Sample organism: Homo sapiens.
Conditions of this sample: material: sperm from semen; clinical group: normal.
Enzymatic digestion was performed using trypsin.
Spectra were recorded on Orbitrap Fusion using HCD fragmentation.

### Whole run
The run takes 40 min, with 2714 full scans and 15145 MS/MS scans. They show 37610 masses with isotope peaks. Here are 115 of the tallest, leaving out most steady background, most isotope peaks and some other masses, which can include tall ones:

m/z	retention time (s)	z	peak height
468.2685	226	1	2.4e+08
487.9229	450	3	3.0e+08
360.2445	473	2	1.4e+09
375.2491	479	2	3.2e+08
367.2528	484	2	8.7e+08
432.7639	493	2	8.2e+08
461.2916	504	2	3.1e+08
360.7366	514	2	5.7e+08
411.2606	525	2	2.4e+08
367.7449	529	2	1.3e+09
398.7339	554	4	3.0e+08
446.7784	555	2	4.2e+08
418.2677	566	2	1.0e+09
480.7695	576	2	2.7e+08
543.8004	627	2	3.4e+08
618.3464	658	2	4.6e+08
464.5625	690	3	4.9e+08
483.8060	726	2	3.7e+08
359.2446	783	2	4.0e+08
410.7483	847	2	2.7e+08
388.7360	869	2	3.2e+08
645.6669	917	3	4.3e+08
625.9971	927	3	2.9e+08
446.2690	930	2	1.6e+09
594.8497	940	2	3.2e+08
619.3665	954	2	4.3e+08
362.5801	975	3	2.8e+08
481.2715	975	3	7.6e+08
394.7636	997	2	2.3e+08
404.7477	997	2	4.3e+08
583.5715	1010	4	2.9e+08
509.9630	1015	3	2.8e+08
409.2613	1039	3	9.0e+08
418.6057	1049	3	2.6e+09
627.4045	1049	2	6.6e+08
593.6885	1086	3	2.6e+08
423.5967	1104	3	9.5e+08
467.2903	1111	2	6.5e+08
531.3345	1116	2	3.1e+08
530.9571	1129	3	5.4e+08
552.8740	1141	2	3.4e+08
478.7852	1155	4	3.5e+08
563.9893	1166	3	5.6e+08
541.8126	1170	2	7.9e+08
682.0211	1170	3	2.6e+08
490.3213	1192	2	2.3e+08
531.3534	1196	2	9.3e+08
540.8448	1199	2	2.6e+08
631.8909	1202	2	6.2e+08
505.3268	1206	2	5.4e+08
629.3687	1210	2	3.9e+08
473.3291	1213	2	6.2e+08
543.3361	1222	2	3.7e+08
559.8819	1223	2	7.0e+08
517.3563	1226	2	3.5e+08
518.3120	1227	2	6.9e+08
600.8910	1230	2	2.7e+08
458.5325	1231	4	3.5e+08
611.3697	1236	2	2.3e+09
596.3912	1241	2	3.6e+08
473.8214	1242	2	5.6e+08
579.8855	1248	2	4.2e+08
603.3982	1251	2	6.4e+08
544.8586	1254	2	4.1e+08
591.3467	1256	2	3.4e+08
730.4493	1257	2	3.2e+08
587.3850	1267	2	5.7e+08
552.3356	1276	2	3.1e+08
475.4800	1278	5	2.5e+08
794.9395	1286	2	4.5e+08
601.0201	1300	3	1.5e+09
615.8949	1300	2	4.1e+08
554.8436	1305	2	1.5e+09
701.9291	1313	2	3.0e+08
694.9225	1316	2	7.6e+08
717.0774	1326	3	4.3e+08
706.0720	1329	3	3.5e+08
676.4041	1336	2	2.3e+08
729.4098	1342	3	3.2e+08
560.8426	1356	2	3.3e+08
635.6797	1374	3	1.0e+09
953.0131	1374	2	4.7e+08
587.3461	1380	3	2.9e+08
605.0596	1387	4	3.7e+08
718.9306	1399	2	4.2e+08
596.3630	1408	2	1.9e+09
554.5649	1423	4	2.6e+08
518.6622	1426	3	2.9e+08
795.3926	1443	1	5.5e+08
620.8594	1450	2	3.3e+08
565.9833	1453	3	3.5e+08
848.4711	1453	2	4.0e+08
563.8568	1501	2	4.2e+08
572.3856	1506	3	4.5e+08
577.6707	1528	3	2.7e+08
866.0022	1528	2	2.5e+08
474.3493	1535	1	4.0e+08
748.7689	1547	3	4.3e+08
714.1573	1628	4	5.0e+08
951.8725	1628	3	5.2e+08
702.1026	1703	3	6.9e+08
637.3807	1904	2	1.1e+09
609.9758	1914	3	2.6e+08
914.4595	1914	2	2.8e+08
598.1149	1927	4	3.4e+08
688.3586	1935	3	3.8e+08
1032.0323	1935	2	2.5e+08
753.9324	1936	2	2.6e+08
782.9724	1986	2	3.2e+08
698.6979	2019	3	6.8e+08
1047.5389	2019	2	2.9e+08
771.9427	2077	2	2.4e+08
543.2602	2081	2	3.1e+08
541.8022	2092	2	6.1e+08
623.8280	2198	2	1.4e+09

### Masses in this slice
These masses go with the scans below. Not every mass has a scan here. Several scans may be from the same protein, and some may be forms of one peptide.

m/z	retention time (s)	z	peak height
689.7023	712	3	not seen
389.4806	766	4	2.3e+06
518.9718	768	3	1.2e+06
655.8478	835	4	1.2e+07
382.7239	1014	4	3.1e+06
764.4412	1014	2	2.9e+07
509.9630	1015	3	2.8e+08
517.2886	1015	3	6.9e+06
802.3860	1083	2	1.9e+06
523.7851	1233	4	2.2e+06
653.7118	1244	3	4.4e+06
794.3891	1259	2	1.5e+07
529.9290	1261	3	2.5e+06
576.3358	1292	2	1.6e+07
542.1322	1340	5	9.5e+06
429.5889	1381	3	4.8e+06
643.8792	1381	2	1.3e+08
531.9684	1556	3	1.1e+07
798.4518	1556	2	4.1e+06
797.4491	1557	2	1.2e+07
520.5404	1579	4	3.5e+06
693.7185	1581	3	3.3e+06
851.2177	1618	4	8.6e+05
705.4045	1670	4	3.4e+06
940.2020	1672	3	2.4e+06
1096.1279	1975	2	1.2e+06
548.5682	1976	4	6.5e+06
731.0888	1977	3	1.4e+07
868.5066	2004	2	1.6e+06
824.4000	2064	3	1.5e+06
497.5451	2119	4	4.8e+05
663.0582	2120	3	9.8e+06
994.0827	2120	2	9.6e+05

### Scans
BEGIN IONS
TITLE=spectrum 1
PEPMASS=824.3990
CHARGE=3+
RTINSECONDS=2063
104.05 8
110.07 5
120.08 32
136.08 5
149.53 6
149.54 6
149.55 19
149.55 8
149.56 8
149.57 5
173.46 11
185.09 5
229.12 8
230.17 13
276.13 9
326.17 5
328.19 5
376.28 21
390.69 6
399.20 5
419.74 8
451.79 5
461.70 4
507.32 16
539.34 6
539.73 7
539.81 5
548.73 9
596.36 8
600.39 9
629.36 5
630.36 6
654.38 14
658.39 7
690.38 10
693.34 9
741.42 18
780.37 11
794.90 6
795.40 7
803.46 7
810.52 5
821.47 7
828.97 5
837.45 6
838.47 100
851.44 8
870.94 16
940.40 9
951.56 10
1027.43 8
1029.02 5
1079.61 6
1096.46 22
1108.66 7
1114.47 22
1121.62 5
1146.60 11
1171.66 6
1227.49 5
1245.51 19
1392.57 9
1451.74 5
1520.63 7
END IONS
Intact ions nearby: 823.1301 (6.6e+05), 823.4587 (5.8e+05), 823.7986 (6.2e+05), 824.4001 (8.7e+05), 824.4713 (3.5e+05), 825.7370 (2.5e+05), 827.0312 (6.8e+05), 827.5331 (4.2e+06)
Peptide candidates: {"(tmt)-DFSNSC(cam)SSMFQLPSFMK(tmt)": "high"}
Labelled peaks: 376.28: y1 +K(tmt) | 507.32: y2 +M | 654.38: y3 +F | 741.42: y4 +S | 838.47: y5 +P | 419.74: y5²⁺ | 951.56: y6 +L | 1079.61: y7 +Q | 693.34: b4 | 780.37: b5 +S | 940.40: b6 +C(cam) | 1027.43: b7 +S | 1114.47: b8 +S | 1245.51: b9 +M | 1392.57: b10 +F | 1520.63: b11 +Q | 1096.46: b8-H2O | 1227.49: b9-H2O | 185.09: internal-PS | 276.13: internal-FQ | 104.05: imm(M) | 120.08: imm(F) | 230.17: whole tag

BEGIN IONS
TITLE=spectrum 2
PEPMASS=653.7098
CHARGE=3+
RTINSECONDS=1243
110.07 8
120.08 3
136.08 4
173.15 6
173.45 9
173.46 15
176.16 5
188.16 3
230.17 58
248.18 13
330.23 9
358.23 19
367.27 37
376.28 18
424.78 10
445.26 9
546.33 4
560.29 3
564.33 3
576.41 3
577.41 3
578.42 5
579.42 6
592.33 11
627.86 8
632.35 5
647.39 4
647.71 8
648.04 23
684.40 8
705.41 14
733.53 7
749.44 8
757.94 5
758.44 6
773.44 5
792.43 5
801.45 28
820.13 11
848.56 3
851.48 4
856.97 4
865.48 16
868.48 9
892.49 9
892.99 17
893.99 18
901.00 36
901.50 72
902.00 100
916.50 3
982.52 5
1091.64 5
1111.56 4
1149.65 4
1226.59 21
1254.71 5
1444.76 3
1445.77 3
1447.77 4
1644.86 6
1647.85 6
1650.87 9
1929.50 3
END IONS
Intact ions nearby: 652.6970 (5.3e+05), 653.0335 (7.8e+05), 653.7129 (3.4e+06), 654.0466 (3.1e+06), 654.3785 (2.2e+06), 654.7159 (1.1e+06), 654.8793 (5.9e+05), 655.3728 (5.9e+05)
Peptide candidates: {"(tmt)-QSFLYNEDK(tmt)K(tmt)": "high"}
Labelled peaks: 376.28: y1 +K(tmt) | 733.53: y2 +K(tmt) | 367.27: y2²⁺ | 848.56: y3 +D | 424.78: y3²⁺ | 1091.64: y5 +NE | 546.33: y5²⁺ | 1254.71: y6 +Y | 627.86: y6²⁺ | 684.40: y7²⁺ +L | 757.94: y8²⁺ +F | 801.45: y9²⁺ +S | 358.23: b1 +(tmt)-Q | 445.26: b2 +S | 592.33: b3 +F | 705.41: b4 +L | 868.48: b5 +Y | 982.52: b6 +N | 1111.56: b7 +E | 1226.59: b8 +D | 792.43: b9²⁺ +K(tmt) | 330.23: a1 | 564.33: a3 | 647.71: parent-H2O³⁺ | 648.04: parent-NH3³⁺ | 120.08: imm(F) | 136.08: imm(Y) | 230.17: whole tag | 758.44: y8²⁺ 13C

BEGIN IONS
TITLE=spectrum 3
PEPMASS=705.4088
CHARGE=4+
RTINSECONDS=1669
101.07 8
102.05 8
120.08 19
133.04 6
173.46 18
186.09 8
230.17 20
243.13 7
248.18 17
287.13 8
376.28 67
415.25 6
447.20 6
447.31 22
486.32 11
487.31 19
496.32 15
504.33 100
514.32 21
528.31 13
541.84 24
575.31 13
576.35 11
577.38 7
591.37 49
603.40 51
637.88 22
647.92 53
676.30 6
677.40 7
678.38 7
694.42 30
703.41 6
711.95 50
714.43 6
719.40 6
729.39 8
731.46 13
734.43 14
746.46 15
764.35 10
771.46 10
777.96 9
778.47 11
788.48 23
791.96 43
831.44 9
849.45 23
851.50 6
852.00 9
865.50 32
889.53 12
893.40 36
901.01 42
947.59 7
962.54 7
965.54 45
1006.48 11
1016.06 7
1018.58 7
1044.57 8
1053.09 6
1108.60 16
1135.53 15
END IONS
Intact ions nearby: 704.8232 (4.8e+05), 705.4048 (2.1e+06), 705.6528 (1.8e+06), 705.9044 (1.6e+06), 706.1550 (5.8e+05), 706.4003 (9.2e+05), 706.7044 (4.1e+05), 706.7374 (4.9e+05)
Peptide candidates: {"(tmt)-ANVPNK(tmt)VIQC(cam)FAETGQVQK(tmt)": "fairly high"}
Labelled peaks: 376.28: y1 +K(tmt) | 504.33: y2 +Q | 603.40: y3 +V | 731.46: y4 +Q | 788.48: y5 +G | 889.53: y6 +T | 1018.58: y7 +E | 415.25: b2 +(tmt)-AN | 514.32: b3 +V | 541.84: b6²⁺ +PNK(tmt) | 591.37: b7²⁺ +V | 647.92: b8²⁺ +I | 711.95: b9²⁺ +Q | 791.96: b10²⁺ +C(cam) | 865.50: b11²⁺ +F | 901.01: b12²⁺ +A | 965.54: b13²⁺ +E | 1016.06: b14²⁺ +T | 1044.57: b15²⁺ +G | 1108.60: b16²⁺ +Q | 487.31: y2-NH3 | 714.43: y4-NH3 | 771.46: y5-NH3 | 486.32: a3 | 186.09: internal-GQ | 287.13: internal-TGQ | 101.07: imm(Q) | 102.05: imm(E) | 120.08: imm(F) | 133.04: imm(C(cam)) | 230.17: whole tag

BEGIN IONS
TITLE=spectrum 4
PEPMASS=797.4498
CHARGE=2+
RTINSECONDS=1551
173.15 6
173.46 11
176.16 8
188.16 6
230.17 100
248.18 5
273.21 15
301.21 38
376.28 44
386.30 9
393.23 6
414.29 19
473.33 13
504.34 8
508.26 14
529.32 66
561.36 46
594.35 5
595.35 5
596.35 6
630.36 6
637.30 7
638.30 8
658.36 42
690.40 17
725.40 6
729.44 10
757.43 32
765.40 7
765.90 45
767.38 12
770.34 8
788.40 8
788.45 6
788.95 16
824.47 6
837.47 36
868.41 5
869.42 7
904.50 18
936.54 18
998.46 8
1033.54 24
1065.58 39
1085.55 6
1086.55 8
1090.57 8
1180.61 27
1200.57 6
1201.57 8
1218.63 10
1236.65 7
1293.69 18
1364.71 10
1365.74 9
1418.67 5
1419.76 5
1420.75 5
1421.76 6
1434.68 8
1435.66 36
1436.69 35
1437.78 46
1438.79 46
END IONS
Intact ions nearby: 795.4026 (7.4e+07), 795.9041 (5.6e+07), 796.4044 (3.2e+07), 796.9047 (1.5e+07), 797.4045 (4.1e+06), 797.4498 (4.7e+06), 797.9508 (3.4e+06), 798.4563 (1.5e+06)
Peptide candidates: {"(tmt)-AIDEVFEGQK(tmt)": "high"}
Labelled peaks: 376.28: y1 +K(tmt) | 504.34: y2 +Q | 561.36: y3 +G | 690.40: y4 +E | 837.47: y5 +F | 936.54: y6 +V | 1065.58: y7 +E | 1180.61: y8 +D | 1293.69: y9 +I | 301.21: b1 +(tmt)-A | 414.29: b2 +I | 529.32: b3 +D | 658.36: b4 +E | 757.43: b5 +V | 904.50: b6 +F | 1033.54: b7 +E | 1090.57: b8 +G | 273.21: a1 | 386.30: a2 | 630.36: a4 | 729.44: a5 | 788.45: parent-H2O²⁺ | 230.17: whole tag

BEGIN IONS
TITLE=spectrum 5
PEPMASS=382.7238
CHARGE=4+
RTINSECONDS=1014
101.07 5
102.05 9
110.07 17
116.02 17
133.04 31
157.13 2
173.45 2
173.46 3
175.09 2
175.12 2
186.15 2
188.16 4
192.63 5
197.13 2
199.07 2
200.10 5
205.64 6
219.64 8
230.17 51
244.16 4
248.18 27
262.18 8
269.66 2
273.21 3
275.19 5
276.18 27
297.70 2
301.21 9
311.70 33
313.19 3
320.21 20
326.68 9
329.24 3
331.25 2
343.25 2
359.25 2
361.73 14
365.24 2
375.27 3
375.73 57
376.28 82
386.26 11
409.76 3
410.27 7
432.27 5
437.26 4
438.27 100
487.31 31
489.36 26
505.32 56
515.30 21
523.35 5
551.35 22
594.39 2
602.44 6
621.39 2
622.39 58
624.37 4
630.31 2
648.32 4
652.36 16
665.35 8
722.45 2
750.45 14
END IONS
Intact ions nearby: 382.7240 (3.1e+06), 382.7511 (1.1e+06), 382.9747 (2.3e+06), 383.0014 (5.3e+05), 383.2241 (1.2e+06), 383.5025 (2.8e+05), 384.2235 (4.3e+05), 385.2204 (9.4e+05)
Peptide candidates: {"(tmt)-AHIAQLC(cam)EK(tmt)": "high"}
Labelled peaks: 376.28: y1 +K(tmt) | 505.32: y2 +E | 665.35: y3 +C(cam) | 301.21: b1 +(tmt)-A | 438.27: b2 +H | 219.64: b2²⁺ | 551.35: b3 +I | 276.18: b3²⁺ | 622.39: b4 +A | 311.70: b4²⁺ | 750.45: b5 +Q | 375.73: b5²⁺ | 432.27: b6²⁺ +L | 359.25: y1-NH3 | 487.31: y2-H2O | 244.16: y2-H2O²⁺ | 648.32: y3-NH3 | 273.21: a1 | 410.27: a2 | 523.35: a3 | 594.39: a4 | 722.45: a5 | 200.10: internal-AQ | 313.19: internal-IAQ | 101.07: imm(Q) | 102.05: imm(E) | 110.07: imm(H) | 133.04: imm(C(cam)) | 230.17: whole tag

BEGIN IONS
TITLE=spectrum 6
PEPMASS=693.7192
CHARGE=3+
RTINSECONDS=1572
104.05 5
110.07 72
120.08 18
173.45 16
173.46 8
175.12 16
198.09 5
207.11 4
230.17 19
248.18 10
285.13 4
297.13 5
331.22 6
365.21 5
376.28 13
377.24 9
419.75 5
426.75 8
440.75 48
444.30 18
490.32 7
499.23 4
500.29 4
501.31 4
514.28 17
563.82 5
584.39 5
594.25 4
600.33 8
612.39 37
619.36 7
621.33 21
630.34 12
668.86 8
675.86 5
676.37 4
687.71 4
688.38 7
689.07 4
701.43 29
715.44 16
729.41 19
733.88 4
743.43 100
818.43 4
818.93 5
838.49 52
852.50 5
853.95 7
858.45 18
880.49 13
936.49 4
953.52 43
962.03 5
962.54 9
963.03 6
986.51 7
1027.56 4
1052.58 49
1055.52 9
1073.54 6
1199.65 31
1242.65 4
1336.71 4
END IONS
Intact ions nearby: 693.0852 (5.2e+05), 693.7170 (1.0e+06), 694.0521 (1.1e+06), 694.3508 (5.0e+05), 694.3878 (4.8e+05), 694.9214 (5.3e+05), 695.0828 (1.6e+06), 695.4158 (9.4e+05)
Peptide candidates: {"(tmt)-TLPAMHFVDHSLQVVR": "high"}
Labelled peaks: 175.12: y1 +R | 501.31: y4 +QVV | 701.43: y6 +SL | 838.49: y7 +H | 419.75: y7²⁺ | 953.52: y8 +D | 1052.58: y9 +V | 1199.65: y10 +F | 600.33: y10²⁺ | 1336.71: y11 +H | 668.86: y11²⁺ | 818.43: y14²⁺ +PAM | 331.22: b1 +(tmt)-T | 444.30: b2 +L | 612.39: b4 +PA | 743.43: b5 +M | 880.49: b6 +H | 440.75: b6²⁺ | 1027.56: b7 +F | 514.28: b7²⁺ | 563.82: b8²⁺ +V | 621.33: b9²⁺ +D | 853.95: b13²⁺ | 936.49: y8-NH3 | 584.39: a4 | 715.44: a5 | 852.50: a6 | 687.71: parent-H2O³⁺ | 285.13: internal-HF | 499.23: internal-HFVD | 104.05: imm(M) | 110.07: imm(H) | 120.08: imm(F) | 230.17: whole tag | 818.93: y14²⁺ 13C

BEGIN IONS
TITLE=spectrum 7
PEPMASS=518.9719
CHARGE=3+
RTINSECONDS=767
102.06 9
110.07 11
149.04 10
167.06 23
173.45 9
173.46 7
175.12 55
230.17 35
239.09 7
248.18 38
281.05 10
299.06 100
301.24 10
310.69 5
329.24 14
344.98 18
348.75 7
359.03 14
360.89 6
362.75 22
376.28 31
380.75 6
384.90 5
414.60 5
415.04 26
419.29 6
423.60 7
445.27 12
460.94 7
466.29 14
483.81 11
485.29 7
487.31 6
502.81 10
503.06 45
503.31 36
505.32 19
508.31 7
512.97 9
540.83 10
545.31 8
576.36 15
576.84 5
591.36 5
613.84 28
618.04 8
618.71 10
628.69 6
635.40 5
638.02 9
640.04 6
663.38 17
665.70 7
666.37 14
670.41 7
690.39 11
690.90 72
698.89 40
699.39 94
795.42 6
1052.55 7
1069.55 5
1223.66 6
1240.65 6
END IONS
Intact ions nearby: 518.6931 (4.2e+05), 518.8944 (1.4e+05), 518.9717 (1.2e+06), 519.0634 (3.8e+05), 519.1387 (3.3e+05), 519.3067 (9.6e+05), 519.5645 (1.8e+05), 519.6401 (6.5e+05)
Peptide candidates: {"(tmt)-VHAEEK(tmt)LDR": "high"}
Labelled peaks: 175.12: y1 +R | 380.75: y4²⁺ +K(tmt)LD | 445.27: y5²⁺ +E | 545.31: y7²⁺ +AE | 613.84: y8²⁺ +H | 329.24: b1 +(tmt)-V | 466.29: b2 +H | 666.37: b4 +AE | 795.42: b5 +E | 576.84: b6²⁺ +K(tmt) | 690.90: b8²⁺ +LD | 301.24: a1 | 512.97: parent-H2O³⁺ | 102.06: imm(E) | 110.07: imm(H) | 230.17: whole tag

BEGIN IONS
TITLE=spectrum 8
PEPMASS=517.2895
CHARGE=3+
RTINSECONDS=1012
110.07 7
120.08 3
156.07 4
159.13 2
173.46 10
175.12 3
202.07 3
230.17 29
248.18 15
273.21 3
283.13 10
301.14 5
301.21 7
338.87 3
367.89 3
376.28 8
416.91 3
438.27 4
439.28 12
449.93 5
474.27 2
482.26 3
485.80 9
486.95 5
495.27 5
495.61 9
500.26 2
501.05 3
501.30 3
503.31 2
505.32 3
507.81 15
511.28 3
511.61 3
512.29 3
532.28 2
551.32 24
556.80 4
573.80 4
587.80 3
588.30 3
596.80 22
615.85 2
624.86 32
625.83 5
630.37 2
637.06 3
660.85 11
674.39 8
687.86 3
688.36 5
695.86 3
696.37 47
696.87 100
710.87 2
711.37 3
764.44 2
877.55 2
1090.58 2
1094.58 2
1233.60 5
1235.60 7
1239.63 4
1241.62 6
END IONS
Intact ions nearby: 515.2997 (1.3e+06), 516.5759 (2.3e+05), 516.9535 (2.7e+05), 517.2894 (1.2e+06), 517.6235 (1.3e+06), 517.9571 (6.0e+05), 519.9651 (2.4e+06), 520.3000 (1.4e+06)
Peptide candidates: {"(tmt)-AHIAQLC(cam)EK(tmt) with a sodium ion in place of a proton (+21.982 Da); the site is not settled": "very low"}
Labelled peaks: 376.28: y1 +K(tmt) | 500.26: y6²⁺ | 556.80: y7²⁺ +I | 301.21: b1 +(tmt)-A | 438.27: b2 +H | 512.29: b7²⁺ | 587.80: b8²⁺ +E(na) | 1094.58: y7-H2O | 273.21: a1 | 511.28: parent-H2O³⁺ | 511.61: parent-NH3³⁺ | 110.07: imm(H) | 230.17: whole tag | 588.30: b8²⁺ 13C

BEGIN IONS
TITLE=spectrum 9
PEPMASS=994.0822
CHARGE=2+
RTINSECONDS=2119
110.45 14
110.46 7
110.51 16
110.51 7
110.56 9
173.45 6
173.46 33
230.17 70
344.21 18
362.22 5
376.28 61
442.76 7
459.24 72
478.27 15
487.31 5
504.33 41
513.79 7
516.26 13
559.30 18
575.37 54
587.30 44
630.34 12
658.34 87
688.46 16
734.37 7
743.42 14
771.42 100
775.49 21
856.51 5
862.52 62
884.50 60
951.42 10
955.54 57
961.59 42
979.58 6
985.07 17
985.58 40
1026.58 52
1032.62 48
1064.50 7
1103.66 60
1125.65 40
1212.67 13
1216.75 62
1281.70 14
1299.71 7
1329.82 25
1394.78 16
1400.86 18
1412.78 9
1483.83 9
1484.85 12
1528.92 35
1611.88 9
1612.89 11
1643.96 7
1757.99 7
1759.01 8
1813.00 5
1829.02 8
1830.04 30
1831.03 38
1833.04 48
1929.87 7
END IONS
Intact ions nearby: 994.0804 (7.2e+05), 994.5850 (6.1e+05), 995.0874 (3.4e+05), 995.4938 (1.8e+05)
Peptide candidates: {"(tmt)-NDGAAILAAVSSIAQK(tmt)": "high"}
Labelled peaks: 376.28: y1 +K(tmt) | 504.33: y2 +Q | 575.37: y3 +A | 688.46: y4 +I | 775.49: y5 +S | 862.52: y6 +S | 961.59: y7 +V | 1032.62: y8 +A | 1103.66: y9 +A | 1216.75: y10 +L | 1329.82: y11 +I | 1400.86: y12 +A | 1528.92: y14 +GA | 1643.96: y15 +D | 344.21: b1 +(tmt)-N | 459.24: b2 +D | 516.26: b3 +G | 587.30: b4 +A | 658.34: b5 +A | 771.42: b6 +I | 884.50: b7 +L | 955.54: b8 +A | 1026.58: b9 +A | 1125.65: b10 +V | 1212.67: b11 +S | 1299.71: b12 +S | 1412.78: b13 +I | 1483.83: b14 +A | 1611.88: b15 +Q | 487.31: y2-NH3 | 1281.70: b12-H2O | 1394.78: b13-H2O | 559.30: a4 | 630.34: a5 | 743.42: a6 | 856.51: a7 | 985.07: parent-H2O²⁺ | 985.58: parent-NH3²⁺ | 230.17: whole tag | 1484.85: b14 13C | 1612.89: b15 13C

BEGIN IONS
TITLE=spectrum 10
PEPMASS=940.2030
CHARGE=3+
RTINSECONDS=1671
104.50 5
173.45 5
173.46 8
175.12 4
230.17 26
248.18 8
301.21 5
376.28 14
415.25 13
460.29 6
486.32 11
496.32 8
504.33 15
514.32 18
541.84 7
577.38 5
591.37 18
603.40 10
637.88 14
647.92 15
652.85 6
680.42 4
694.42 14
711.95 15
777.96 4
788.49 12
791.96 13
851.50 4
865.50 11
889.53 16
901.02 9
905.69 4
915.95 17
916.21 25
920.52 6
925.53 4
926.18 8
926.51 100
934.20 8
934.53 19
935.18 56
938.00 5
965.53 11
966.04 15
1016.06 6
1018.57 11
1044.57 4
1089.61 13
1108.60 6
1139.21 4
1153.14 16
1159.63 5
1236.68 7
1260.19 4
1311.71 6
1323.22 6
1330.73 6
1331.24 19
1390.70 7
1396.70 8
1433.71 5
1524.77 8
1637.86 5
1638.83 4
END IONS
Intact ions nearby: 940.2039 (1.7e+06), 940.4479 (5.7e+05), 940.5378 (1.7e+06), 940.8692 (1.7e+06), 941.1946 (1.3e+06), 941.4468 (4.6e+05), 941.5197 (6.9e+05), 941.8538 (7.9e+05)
Same neutral mass as scan 3, in a different charge state and at about the same time. The peaks in common include scan 3's b15²⁺, b16²⁺, y1, y2, y3, y5, y6 and y7.
Peptide candidates: {"(tmt)-ANVPNK(tmt)VIQC(cam)FAETGQVQK(tmt)": "high"}
Labelled peaks: 376.28: y1 +K(tmt) | 504.33: y2 +Q | 603.40: y3 +V | 788.49: y5 +GQ | 889.53: y6 +T | 1018.57: y7 +E | 1089.61: y8 +A | 1236.68: y9 +F | 1396.70: y10 +C(cam) | 1524.77: y11 +Q | 1637.86: y12 +I | 1153.14: y16²⁺ | 301.21: b1 +(tmt)-A | 415.25: b2 +N | 514.32: b3 +V | 541.84: b6²⁺ +PNK(tmt) | 591.37: b7²⁺ +V | 647.92: b8²⁺ +I | 711.95: b9²⁺ +Q | 791.96: b10²⁺ +C(cam) | 865.50: b11²⁺ +F | 901.02: b12²⁺ +A | 965.53: b13²⁺ +E | 1016.06: b14²⁺ +T | 1044.57: b15²⁺ +G | 1108.60: b16²⁺ +Q | 486.32: a3 | 934.20: parent-H2O³⁺ | 934.53: parent-NH3³⁺ | 230.17: whole tag | 966.04: b13²⁺ 13C

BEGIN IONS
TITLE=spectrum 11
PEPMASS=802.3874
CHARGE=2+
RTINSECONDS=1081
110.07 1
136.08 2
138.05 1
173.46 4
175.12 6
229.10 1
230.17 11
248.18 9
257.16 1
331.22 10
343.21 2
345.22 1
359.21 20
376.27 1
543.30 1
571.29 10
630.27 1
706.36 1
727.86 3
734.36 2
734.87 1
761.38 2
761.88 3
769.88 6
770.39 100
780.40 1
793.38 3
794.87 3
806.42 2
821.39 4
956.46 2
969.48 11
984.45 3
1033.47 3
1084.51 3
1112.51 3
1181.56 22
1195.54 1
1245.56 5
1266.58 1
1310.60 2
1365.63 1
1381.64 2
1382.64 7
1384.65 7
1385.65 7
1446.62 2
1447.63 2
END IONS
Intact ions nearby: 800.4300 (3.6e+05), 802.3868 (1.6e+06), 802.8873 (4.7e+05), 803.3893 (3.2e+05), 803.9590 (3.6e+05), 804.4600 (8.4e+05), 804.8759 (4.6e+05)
Peptide candidates: {"(tmt)-EPDYSYQM(ox)AVR": "high"}
Labelled peaks: 175.12: y1 +R | 345.22: y3 +AV | 1033.47: y8 | 1245.56: y10 +PD | 359.21: b1 +(tmt)-E | 571.29: b3 +PD | 734.36: b4 +Y | 821.39: b5 +S | 984.45: b6 +Y | 1112.51: b7 +Q | 257.16: y2-NH3 | 806.42: y7-CH4SO | 969.48: y8-CH4SO | 1181.56: y10-CH4SO | 1195.54: b8-CH4SO | 1266.58: b9-CH4SO | 331.22: a1 | 543.30: a3 | 706.36: a4 | 956.46: a6 | 1084.51: a7 | 770.39: parent-CH4SO²⁺ | 793.38: parent-H2O²⁺ | 136.08: imm(Y) | 230.17: whole tag

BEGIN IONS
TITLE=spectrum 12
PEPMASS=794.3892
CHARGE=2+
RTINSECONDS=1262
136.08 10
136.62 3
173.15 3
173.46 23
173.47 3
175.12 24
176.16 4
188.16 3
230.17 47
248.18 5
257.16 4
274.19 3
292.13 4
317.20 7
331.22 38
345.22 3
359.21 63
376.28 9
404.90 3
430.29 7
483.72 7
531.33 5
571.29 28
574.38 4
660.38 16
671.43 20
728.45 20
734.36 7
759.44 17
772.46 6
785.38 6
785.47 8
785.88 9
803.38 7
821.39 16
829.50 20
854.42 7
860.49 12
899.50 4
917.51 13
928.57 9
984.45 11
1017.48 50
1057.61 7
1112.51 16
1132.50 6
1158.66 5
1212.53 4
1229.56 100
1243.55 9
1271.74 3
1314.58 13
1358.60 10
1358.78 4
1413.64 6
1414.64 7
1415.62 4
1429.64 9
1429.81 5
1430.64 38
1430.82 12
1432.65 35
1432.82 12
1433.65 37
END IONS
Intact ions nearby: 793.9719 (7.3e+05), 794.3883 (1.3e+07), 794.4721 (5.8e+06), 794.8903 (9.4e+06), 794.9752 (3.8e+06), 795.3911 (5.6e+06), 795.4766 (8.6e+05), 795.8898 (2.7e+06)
Compared with scan 11, the neutral mass is about 16.00 Da lighter. Shared peaks include scan 11's b1, b3, b4, b5, b6, b7, y1 and y3. Moved by the same mass: that scan's y8 to 1017.48, y10 to 1229.56.
Peptide candidates: {"(tmt)-EPDYSYQMAVR": "high"}
Labelled peaks: 175.12: y1 +R | 274.19: y2 +V | 345.22: y3 +A | 854.42: y7 | 1017.48: y8 +Y | 1132.50: y9 +D | 1229.56: y10 +P | 359.21: b1 +(tmt)-E | 571.29: b3 +PD | 734.36: b4 +Y | 821.39: b5 +S | 984.45: b6 +Y | 1112.51: b7 +Q | 1243.55: b8 +M | 1314.58: b9 +A | 257.16: y2-NH3 | 1212.53: y10-NH3 | 803.38: b5-H2O | 331.22: a1 | 785.38: parent-H2O²⁺ | 292.13: internal-YQ | 136.08: imm(Y) | 230.17: whole tag | 785.88: parent-H2O²⁺ 13C
Likely also present: (tmt)-SLTEVTGPPTK(tmt)/2 at m/z 794.47, with 376.28: y1 | 430.29: b2 | 531.33: b3 | 574.38: y3 | 660.38: b4 | 671.43: y4 | 728.45: y5 | 759.44: b5 | 829.50: y6 | 860.49: b6 | 917.51: b7 | 928.57: y7 | 1057.61: y8 | 1158.66: y9 | 1271.74: y10

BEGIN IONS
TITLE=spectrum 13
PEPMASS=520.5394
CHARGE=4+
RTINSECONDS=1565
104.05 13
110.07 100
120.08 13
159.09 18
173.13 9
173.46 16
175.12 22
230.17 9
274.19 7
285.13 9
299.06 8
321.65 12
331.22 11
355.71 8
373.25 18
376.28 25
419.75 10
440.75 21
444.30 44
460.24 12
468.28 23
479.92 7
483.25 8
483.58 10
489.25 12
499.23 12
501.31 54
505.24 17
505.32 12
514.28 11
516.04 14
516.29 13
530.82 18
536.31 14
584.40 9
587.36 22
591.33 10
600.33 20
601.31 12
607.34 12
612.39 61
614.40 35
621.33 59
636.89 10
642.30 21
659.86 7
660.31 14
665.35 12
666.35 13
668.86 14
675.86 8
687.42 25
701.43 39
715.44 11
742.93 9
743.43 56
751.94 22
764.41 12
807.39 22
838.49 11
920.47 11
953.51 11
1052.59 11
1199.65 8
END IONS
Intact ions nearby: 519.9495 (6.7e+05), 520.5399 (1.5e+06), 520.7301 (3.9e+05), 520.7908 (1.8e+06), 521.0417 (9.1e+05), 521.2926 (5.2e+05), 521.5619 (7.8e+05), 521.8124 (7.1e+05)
The same neutral mass as scan 6, at another charge and at about the same time. Shared peaks include that scan's y6, y7, y7²⁺, y8, y9, y10, y10²⁺ and y11²⁺.
Peptide candidates: {"(tmt)-TLPAMHFVDHSLQVVR": "high"}
Labelled peaks: 175.12: y1 +R | 274.19: y2 +V | 373.25: y3 +V | 501.31: y4 +Q | 614.40: y5 +L | 701.43: y6 +S | 838.49: y7 +H | 419.75: y7²⁺ | 953.51: y8 +D | 1052.59: y9 +V | 1199.65: y10 +F | 600.33: y10²⁺ | 668.86: y11²⁺ +H | 331.22: b1 +(tmt)-T | 444.30: b2 +L | 612.39: b4 +PA | 743.43: b5 +M | 440.75: b6²⁺ +H | 514.28: b7²⁺ +F | 621.33: b9²⁺ +VD | 460.24: b10³⁺ +H | 489.25: b11³⁺ +S | 591.33: y10-H2O²⁺ | 659.86: y11-H2O²⁺ | 584.40: a4 | 715.44: a5 | 516.04: parent-H2O⁴⁺ | 516.29: parent-NH3⁴⁺ | 285.13: internal-HF | 499.23: internal-HFVD | 104.05: imm(M) | 110.07: imm(H) | 120.08: imm(F) | 230.17: whole tag

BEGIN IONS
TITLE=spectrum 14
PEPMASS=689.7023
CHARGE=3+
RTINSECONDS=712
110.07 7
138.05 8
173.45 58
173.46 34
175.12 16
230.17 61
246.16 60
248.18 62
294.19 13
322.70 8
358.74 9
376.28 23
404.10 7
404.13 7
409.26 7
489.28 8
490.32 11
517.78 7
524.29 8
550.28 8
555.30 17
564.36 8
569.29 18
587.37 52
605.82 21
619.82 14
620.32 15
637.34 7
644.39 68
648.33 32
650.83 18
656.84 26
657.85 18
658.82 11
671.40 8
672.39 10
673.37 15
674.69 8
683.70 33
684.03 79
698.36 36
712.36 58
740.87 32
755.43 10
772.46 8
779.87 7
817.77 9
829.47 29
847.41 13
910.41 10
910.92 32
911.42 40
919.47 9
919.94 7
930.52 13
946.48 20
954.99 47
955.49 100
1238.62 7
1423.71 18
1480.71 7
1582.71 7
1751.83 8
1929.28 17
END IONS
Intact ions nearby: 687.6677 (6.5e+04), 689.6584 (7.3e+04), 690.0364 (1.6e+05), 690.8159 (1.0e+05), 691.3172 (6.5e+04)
Peptide candidates: {"(tmt)-K(tmt)ETC(cam)C(cam)TGQGPNK(tmt)": "high"}
Labelled peaks: 376.28: y1 +K(tmt) | 490.32: y2 +N | 587.37: y3 +P | 294.19: y3²⁺ | 644.39: y4 +G | 322.70: y4²⁺ | 772.46: y5 +Q | 829.47: y6 +G | 930.52: y7 +T | 358.74: b2²⁺ +(tmt)-K(tmt)E | 409.26: b3²⁺ +T | 489.28: b4²⁺ +C(cam) | 569.29: b5²⁺ +C(cam) | 1238.62: b6 +T | 619.82: b6²⁺ | 648.33: b7²⁺ +G | 1423.71: b8 +Q | 712.36: b8²⁺ | 740.87: b9²⁺ +G | 755.43: y5-NH3 | 683.70: parent-H2O³⁺ | 684.03: parent-NH3³⁺ | 230.17: whole tag | 620.32: b6²⁺ 13C

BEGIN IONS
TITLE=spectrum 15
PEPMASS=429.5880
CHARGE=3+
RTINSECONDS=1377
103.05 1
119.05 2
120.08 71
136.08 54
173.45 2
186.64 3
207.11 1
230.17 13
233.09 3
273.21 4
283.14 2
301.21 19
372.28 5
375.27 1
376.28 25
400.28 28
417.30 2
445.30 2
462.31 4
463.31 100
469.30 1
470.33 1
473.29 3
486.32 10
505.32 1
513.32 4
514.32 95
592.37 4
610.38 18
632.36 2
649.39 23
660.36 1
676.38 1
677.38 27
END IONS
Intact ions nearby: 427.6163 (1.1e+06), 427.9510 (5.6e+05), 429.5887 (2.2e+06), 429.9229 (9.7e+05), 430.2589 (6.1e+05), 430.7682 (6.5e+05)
Peptide candidates: {"(tmt)-AVNYFSK(tmt)": "high"}
Labelled peaks: 376.28: y1 +K(tmt) | 463.31: y2 +S | 610.38: y3 +F | 301.21: b1 +(tmt)-A | 400.28: b2 +V | 514.32: b3 +N | 677.38: b4 +Y | 445.30: y2-H2O | 592.37: y3-H2O | 660.36: b4-NH3 | 273.21: a1 | 372.28: a2 | 486.32: a3 | 649.39: a4 | 120.08: imm(F) | 136.08: imm(Y) | 230.17: whole tag

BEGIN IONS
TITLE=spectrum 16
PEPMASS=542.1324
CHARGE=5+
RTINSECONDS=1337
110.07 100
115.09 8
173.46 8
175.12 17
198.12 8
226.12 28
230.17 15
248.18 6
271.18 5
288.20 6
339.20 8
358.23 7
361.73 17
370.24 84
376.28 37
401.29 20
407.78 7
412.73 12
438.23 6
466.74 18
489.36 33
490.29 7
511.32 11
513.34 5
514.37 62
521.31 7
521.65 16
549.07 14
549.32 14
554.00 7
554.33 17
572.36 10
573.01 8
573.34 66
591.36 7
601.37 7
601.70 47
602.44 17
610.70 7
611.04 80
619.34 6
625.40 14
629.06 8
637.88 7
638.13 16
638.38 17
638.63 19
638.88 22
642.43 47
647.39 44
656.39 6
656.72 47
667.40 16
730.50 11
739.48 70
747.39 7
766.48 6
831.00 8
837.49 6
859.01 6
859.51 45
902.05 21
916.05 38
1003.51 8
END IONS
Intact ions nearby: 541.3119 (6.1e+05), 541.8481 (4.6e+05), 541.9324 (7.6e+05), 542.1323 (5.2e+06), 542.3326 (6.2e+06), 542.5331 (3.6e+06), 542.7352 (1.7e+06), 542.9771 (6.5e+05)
Peptide candidates: not identified

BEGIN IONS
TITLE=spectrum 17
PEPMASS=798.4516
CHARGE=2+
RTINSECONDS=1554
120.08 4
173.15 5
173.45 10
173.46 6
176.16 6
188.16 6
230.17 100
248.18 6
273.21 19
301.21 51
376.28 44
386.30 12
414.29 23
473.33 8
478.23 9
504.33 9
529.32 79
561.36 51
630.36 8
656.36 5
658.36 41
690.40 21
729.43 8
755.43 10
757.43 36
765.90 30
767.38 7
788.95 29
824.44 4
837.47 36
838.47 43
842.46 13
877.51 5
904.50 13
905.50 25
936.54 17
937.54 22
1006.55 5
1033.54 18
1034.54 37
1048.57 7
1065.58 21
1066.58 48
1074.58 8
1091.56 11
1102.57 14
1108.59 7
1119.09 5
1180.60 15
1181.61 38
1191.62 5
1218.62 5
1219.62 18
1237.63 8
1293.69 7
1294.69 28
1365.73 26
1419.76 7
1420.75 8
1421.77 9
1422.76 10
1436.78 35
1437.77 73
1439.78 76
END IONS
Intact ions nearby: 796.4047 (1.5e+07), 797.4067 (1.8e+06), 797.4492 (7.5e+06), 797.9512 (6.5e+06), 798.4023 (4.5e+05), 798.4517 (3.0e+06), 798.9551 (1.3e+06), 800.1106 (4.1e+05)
Peptide candidates: {"(tmt)-AIDEVFEGQK(tmt) as its M+2 isotope": "high"}
Labelled peaks: 376.28: y1 +K(tmt) | 504.33: y2 +Q | 561.36: y3 +G | 690.40: y4 +E | 837.47: y5 +F | 936.54: y6 +V | 1065.58: y7 +E | 1180.60: y8 +D | 1293.69: y9 +I | 301.21: b1 +(tmt)-A | 414.29: b2 +I | 529.32: b3 +D | 658.36: b4 +E | 757.43: b5 +V | 904.50: b6 +F | 1033.54: b7 +E | 1218.62: b9 +GQ | 273.21: a1 | 386.30: a2 | 630.36: a4 | 729.43: a5 | 120.08: imm(F) | 230.17: whole tag | 838.47: y5 13C | 905.50: b6 13C | 937.54: y6 13C | 1034.54: b7 13C | 1066.58: y7 13C | 1181.61: y8 13C | 1219.62: b9 13C | 1294.69: y9 13C

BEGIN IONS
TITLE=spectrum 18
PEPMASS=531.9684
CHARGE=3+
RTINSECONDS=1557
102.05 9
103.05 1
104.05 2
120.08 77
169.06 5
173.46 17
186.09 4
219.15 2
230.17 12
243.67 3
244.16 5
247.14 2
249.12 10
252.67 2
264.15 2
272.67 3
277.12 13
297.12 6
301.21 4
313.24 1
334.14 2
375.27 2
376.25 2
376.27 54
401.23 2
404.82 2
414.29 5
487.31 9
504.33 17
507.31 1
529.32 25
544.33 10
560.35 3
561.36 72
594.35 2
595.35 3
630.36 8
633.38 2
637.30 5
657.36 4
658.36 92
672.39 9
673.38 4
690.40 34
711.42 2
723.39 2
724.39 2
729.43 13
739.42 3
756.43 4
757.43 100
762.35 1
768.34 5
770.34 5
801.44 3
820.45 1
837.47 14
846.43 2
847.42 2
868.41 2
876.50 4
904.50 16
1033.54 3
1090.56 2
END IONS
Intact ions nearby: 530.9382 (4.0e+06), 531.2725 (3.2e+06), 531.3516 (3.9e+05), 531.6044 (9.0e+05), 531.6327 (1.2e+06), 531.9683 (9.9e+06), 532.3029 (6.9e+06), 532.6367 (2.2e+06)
Same neutral mass as scan 4, in a different charge state and at about the same time. Recurring here: that scan's b6, b7, b8, y1, y2, y3, y4 and y5.
Peptide candidates: {"(tmt)-AIDEVFEGQK(tmt)": "high"}
Labelled peaks: 376.27: y1 +K(tmt) | 504.33: y2 +Q | 252.67: y2²⁺ | 561.36: y3 +G | 690.40: y4 +E | 837.47: y5 +F | 301.21: b1 +(tmt)-A | 414.29: b2 +I | 529.32: b3 +D | 658.36: b4 +E | 757.43: b5 +V | 904.50: b6 +F | 1033.54: b7 +E | 1090.56: b8 +G | 487.31: y2-NH3 | 244.16: y2-NH3²⁺ | 544.33: y3-NH3 | 272.67: y3-NH3²⁺ | 672.39: y4-H2O | 739.42: b5-H2O | 630.36: a4 | 729.43: a5 | 876.50: a6 | 186.09: internal-GQ | 219.15: internal-VF-CO | 247.14: internal-VF | 249.12: internal-FE-CO | 277.12: internal-FE | 334.14: internal-FEG | 102.05: imm(E) | 120.08: imm(F) | 230.17: whole tag
Likely also present: (tmt)-YDEMVESMK(tmt)/3 at m/z 530.60, with 507.31: y2 | 594.35: y3 | 637.30: b3 | 723.39: y4 | 768.34: b4

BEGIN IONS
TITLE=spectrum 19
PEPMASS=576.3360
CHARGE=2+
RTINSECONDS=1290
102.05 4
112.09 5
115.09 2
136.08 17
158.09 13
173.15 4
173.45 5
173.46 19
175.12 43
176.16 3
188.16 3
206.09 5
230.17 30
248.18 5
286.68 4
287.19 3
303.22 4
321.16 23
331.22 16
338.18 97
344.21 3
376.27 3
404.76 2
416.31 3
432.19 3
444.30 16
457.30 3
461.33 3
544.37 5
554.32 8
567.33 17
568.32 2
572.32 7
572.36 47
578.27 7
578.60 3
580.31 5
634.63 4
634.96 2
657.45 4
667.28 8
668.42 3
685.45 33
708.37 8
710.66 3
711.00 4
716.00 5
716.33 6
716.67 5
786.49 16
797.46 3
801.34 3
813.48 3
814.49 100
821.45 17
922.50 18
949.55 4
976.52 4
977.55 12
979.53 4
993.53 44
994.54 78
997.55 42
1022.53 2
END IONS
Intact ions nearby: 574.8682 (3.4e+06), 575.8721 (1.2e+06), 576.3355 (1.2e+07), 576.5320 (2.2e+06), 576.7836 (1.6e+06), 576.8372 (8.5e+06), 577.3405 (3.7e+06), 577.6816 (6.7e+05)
Peptide candidates: {"(tmt)-TLQLEYR": "high"}
Labelled peaks: 175.12: y1 +R | 338.18: y2 +Y | 580.31: y4 +LE | 708.37: y5 +Q | 821.45: y6 +L | 331.22: b1 +(tmt)-T | 444.30: b2 +L | 572.36: b3 +Q | 685.45: b4 +L | 814.49: b5 +E | 977.55: b6 +Y | 158.09: y1-NH3 | 321.16: y2-NH3 | 668.42: b4-NH3 | 797.46: b5-NH3 | 303.22: a1 | 416.31: a2 | 544.37: a3 | 657.45: a4 | 786.49: a5 | 949.55: a6 | 567.33: parent-H2O²⁺ | 102.05: imm(E) | 112.09: imm(R-NH3) | 136.08: imm(Y) | 230.17: whole tag

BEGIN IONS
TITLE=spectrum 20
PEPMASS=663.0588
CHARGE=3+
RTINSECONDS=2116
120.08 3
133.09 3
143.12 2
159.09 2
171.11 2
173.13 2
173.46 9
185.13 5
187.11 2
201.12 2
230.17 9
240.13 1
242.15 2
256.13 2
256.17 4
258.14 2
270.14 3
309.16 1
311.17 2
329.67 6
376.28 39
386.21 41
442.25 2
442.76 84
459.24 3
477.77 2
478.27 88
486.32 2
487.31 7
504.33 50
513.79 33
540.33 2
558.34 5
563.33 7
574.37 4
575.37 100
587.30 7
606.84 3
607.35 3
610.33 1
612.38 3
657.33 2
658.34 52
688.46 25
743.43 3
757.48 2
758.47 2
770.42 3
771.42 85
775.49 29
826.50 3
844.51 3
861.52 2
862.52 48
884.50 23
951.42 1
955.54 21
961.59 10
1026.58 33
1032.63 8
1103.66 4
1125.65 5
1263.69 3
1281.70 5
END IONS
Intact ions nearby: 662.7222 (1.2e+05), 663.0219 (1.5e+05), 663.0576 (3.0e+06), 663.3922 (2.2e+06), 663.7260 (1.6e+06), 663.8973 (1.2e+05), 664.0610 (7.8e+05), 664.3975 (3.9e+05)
Same neutral mass as scan 9, in a different charge state and at about the same time. Shared peaks include scan 9's y2, y3, y4, y5, y6, y7, y8 and y9.
Peptide candidates: {"(tmt)-NDGAAILAAVSSIAQK(tmt)": "high"}
Labelled peaks: 376.28: y1 +K(tmt) | 504.33: y2 +Q | 575.37: y3 +A | 688.46: y4 +I | 775.49: y5 +S | 862.52: y6 +S | 961.59: y7 +V | 1032.63: y8 +A | 1103.66: y9 +A | 459.24: b2 +(tmt)-ND | 587.30: b4 +GA | 658.34: b5 +A | 771.42: b6 +I | 884.50: b7 +L | 955.54: b8 +A | 1026.58: b9 +A | 1125.65: b10 +V | 486.32: y2-H2O | 487.31: y2-NH3 | 558.34: y3-NH3 | 757.48: y5-H2O | 758.47: y5-NH3 | 844.51: y6-H2O | 1281.70: b12-H2O | 743.43: a6 | 143.12: internal-AV-CO | 171.11: internal-AV | 173.13: internal-SI-CO | 185.13: internal-AI | 187.11: internal-VS | 201.12: internal-SI | 240.13: internal-AVS-H2O | 242.15: internal-AAV | 256.17: internal-AAI | 258.14: internal-AVS | 230.17: whole tag

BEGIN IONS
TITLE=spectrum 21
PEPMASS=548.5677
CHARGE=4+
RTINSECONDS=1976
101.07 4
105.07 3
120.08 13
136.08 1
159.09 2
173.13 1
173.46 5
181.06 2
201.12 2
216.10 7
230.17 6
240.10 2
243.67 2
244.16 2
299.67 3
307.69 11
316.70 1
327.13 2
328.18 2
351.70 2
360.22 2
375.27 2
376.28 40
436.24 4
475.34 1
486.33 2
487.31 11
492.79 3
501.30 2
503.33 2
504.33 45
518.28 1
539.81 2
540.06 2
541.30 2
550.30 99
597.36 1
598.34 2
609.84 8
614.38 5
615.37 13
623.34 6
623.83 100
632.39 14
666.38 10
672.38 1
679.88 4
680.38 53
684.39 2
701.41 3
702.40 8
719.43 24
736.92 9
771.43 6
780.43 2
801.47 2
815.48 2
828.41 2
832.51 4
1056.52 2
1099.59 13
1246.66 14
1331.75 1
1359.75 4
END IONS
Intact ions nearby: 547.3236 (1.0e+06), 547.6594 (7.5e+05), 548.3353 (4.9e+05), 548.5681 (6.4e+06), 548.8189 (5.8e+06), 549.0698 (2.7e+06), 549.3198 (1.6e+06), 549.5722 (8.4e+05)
Peptide candidates: {"(tmt)-RLDQELDFILSQQK(tmt)": "high"}
Labelled peaks: 376.28: y1 +K(tmt) | 504.33: y2 +Q | 632.39: y3 +Q | 316.70: y3²⁺ | 719.43: y4 +S | 360.22: y4²⁺ | 832.51: y5 +L | 614.38: b3 +(tmt)-RLD | 307.69: b3²⁺ | 436.24: b5²⁺ +QE | 492.79: b6²⁺ +L | 1099.59: b7 +D | 550.30: b7²⁺ | 1246.66: b8 +F | 623.83: b8²⁺ | 1359.75: b9 +I | 680.38: b9²⁺ | 736.92: b10²⁺ +L | 780.43: b11²⁺ +S | 486.33: y2-H2O | 487.31: y2-NH3 | 244.16: y2-NH3²⁺ | 615.37: y3-NH3 | 701.41: y4-H2O | 702.40: y4-NH3 | 351.70: y4-NH3²⁺ | 815.48: y5-NH3 | 597.36: b3-NH3 | 541.30: b7-H2O²⁺ | 771.43: b11-H2O²⁺ | 1331.75: a9 | 173.13: internal-LS-CO | 201.12: internal-LS | 216.10: internal-SQ | 101.07: imm(Q) | 120.08: imm(F) | 230.17: whole tag

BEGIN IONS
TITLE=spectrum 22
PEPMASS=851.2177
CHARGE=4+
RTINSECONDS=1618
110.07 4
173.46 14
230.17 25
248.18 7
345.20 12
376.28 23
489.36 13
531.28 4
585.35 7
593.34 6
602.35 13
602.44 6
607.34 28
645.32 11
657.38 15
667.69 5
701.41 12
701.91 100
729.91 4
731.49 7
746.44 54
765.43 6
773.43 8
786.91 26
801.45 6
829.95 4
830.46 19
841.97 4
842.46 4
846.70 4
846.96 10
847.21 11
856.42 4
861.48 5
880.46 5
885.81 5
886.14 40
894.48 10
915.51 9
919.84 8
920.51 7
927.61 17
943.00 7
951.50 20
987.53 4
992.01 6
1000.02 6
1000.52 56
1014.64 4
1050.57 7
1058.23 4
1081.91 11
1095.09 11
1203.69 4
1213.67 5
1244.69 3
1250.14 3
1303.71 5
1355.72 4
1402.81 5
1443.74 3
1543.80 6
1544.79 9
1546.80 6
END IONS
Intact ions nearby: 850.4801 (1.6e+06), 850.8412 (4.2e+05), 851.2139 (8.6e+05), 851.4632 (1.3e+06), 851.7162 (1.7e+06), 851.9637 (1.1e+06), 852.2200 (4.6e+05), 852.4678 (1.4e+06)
Peptide candidates: {"(tmt)-N(deam)WNPNK(tmt)PFDQALDPSK(tmt)DPC(cam)LK(tmt)": "high"}
Labelled peaks: 376.28: y1 +K(tmt) | 489.36: y2 +L | 746.44: y4 +PC(cam) | 1402.81: y8 | 701.91: y8²⁺ | 915.51: y12²⁺ | 1095.09: y15²⁺ +PFD | 919.84: y18³⁺ +PNK(tmt) | 345.20: b1 +(tmt)-N(deam) | 531.28: b2 +W | 645.32: b3 +N | 856.42: b5 +PN | 1213.67: b6 +K(tmt) | 607.34: b6²⁺ | 786.91: b9²⁺ +PFD | 943.00: b12²⁺ +QAL | 1000.52: b13²⁺ +D | 886.14: b17³⁺ | 992.01: b13-NH3²⁺ | 846.96: parent-NH3⁴⁺ | 657.38: internal-DPSK(tmt) | 230.17: whole tag | 847.21: parent-NH3⁴⁺ 13C

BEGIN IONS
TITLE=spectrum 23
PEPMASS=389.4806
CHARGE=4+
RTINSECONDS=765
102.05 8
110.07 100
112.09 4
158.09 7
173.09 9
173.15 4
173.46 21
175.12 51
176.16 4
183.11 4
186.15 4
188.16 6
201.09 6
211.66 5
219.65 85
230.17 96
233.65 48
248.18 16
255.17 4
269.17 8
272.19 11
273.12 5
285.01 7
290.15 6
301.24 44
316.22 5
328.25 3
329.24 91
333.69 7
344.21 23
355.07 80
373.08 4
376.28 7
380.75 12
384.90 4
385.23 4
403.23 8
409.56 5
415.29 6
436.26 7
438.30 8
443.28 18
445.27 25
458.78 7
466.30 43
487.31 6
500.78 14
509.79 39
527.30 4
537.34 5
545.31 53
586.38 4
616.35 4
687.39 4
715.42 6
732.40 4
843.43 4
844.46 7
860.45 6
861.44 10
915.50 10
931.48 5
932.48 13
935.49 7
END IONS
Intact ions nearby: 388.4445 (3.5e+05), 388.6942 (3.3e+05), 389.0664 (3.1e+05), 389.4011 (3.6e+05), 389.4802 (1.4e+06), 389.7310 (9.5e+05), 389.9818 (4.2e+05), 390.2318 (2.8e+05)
Same neutral mass as scan 7, at another charge and at about the same time. Shared peaks include scan 7's b1, b2, y1, y4²⁺, y5²⁺ and y7²⁺.
Peptide candidates: {"(tmt)-VHAEEK(tmt)LDR": "high"}
Labelled peaks: 175.12: y1 +R | 290.15: y2 +D | 403.23: y3 +L | 380.75: y4²⁺ +K(tmt) | 445.27: y5²⁺ +E | 509.79: y6²⁺ +E | 545.31: y7²⁺ +A | 409.56: y8³⁺ +H | 329.24: b1 +(tmt)-V | 466.30: b2 +H | 233.65: b2²⁺ | 537.34: b3 +A | 269.17: b3²⁺ | 333.69: b4²⁺ +E | 384.90: b6³⁺ +EK(tmt) | 158.09: y1-NH3 | 273.12: y2-NH3 | 436.26: y5-H2O²⁺ | 500.78: y6-H2O²⁺ | 301.24: a1 | 438.30: a2 | 173.09: internal-AE-CO | 201.09: internal-AE | 487.31: internal-EK(tmt) | 586.38: internal-K(tmt)LD | 616.35: internal-EEK(tmt) | 687.39: internal-AEEK(tmt) | 715.42: internal-EK(tmt)LD | 102.05: imm(E) | 110.07: imm(H) | 112.09: imm(R-NH3) | 230.17: whole tag | 385.23: b6³⁺ 13C

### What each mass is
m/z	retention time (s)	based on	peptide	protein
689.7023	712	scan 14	(tmt)-K(tmt)ETC(cam)C(cam)TGQGPNK(tmt)	TACC2
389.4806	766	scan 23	(tmt)-VHAEEK(tmt)LDR	TACC2
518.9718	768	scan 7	(tmt)-VHAEEK(tmt)LDR	TACC2
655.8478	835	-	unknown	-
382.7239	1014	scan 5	(tmt)-AHIAQLC(cam)EK(tmt)	CLTC (or a close relative)
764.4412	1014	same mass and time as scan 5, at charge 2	(tmt)-AHIAQLC(cam)EK(tmt)	CLTC (or a close relative)
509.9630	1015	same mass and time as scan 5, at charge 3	(tmt)-AHIAQLC(cam)EK(tmt)	CLTC (or a close relative)
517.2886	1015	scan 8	(tmt)-AHIAQLC(cam)EK(tmt) with a sodium ion in place of a proton (+21.982 Da) (unlocalised) (only a guess)	CLTC (or a close relative), if the peptide is right
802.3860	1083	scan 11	(tmt)-EPDYSYQM(ox)AVR	ZPBP2
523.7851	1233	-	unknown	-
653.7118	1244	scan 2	(tmt)-QSFLYNEDK(tmt)K(tmt)	STPG1
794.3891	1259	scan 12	(tmt)-EPDYSYQMAVR	ZPBP2
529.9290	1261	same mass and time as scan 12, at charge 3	(tmt)-EPDYSYQMAVR	ZPBP2
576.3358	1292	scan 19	(tmt)-TLQLEYR	CPNE1
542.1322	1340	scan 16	unknown	-
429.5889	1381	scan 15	(tmt)-AVNYFSK(tmt)	CLTC
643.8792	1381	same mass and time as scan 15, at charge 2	(tmt)-AVNYFSK(tmt)	CLTC
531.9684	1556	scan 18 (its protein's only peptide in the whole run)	(tmt)-AIDEVFEGQK(tmt)	CIMIP4 (rests on one peptide)
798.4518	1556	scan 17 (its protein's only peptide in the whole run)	(tmt)-AIDEVFEGQK(tmt) as its M+2 isotope	CIMIP4 (rests on one peptide)
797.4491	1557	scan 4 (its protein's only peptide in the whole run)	(tmt)-AIDEVFEGQK(tmt)	CIMIP4 (rests on one peptide)
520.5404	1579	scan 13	(tmt)-TLPAMHFVDHSLQVVR	ZPBP2
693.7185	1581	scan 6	(tmt)-TLPAMHFVDHSLQVVR	ZPBP2
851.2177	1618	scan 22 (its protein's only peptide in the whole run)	(tmt)-N(deam)WNPNK(tmt)PFDQALDPSK(tmt)DPC(cam)LK(tmt)	SPOCK1 (rests on one peptide)
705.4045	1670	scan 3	(tmt)-ANVPNK(tmt)VIQC(cam)FAETGQVQK(tmt)	CLTC
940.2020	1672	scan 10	(tmt)-ANVPNK(tmt)VIQC(cam)FAETGQVQK(tmt)	CLTC
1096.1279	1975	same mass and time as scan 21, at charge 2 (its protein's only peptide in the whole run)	(tmt)-RLDQELDFILSQQK(tmt)	NUP62 (rests on one peptide)
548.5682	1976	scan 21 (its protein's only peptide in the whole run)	(tmt)-RLDQELDFILSQQK(tmt)	NUP62 (rests on one peptide)
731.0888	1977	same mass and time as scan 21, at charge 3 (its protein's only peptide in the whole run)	(tmt)-RLDQELDFILSQQK(tmt)	NUP62 (rests on one peptide)
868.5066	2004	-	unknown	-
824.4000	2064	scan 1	(tmt)-DFSNSC(cam)SSMFQLPSFMK(tmt)	STPG1
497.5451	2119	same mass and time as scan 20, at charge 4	(tmt)-NDGAAILAAVSSIAQK(tmt)	NDUFS1
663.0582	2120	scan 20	(tmt)-NDGAAILAAVSSIAQK(tmt)	NDUFS1
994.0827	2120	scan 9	(tmt)-NDGAAILAAVSSIAQK(tmt)	NDUFS1

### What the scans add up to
- Scans 1 and 2: 2 peptides of O(6)-methylguanine-induced apoptosis 2 (STPG1, Q5TH74). These scans cover residues 125-141 and 320-329 of its 334 residues.
- Scans 3, 5, 10 and 15: 3 peptides of Clathrin heavy chain 1 (CLTC, Q00610). These scans cover residues 482-500, 611-619 and 1435-1441 of its 1675 residues. 1 of the peptides could also come from a close relative. Scan 8 may belong here too.
- Scans 6, 11, 12 and 13: 2 peptides of Zona pellucida-binding protein 2 (ZPBP2, Q6X784). These scans cover residues 139-149 and 259-274 of its 338 residues.
- Scans 7, 14 and 23: 2 peptides of Transforming acidic coiled-coil-containing protein 2 (TACC2, O95359). These scans cover residues 981-992 and 2879-2887 of its 2948 residues.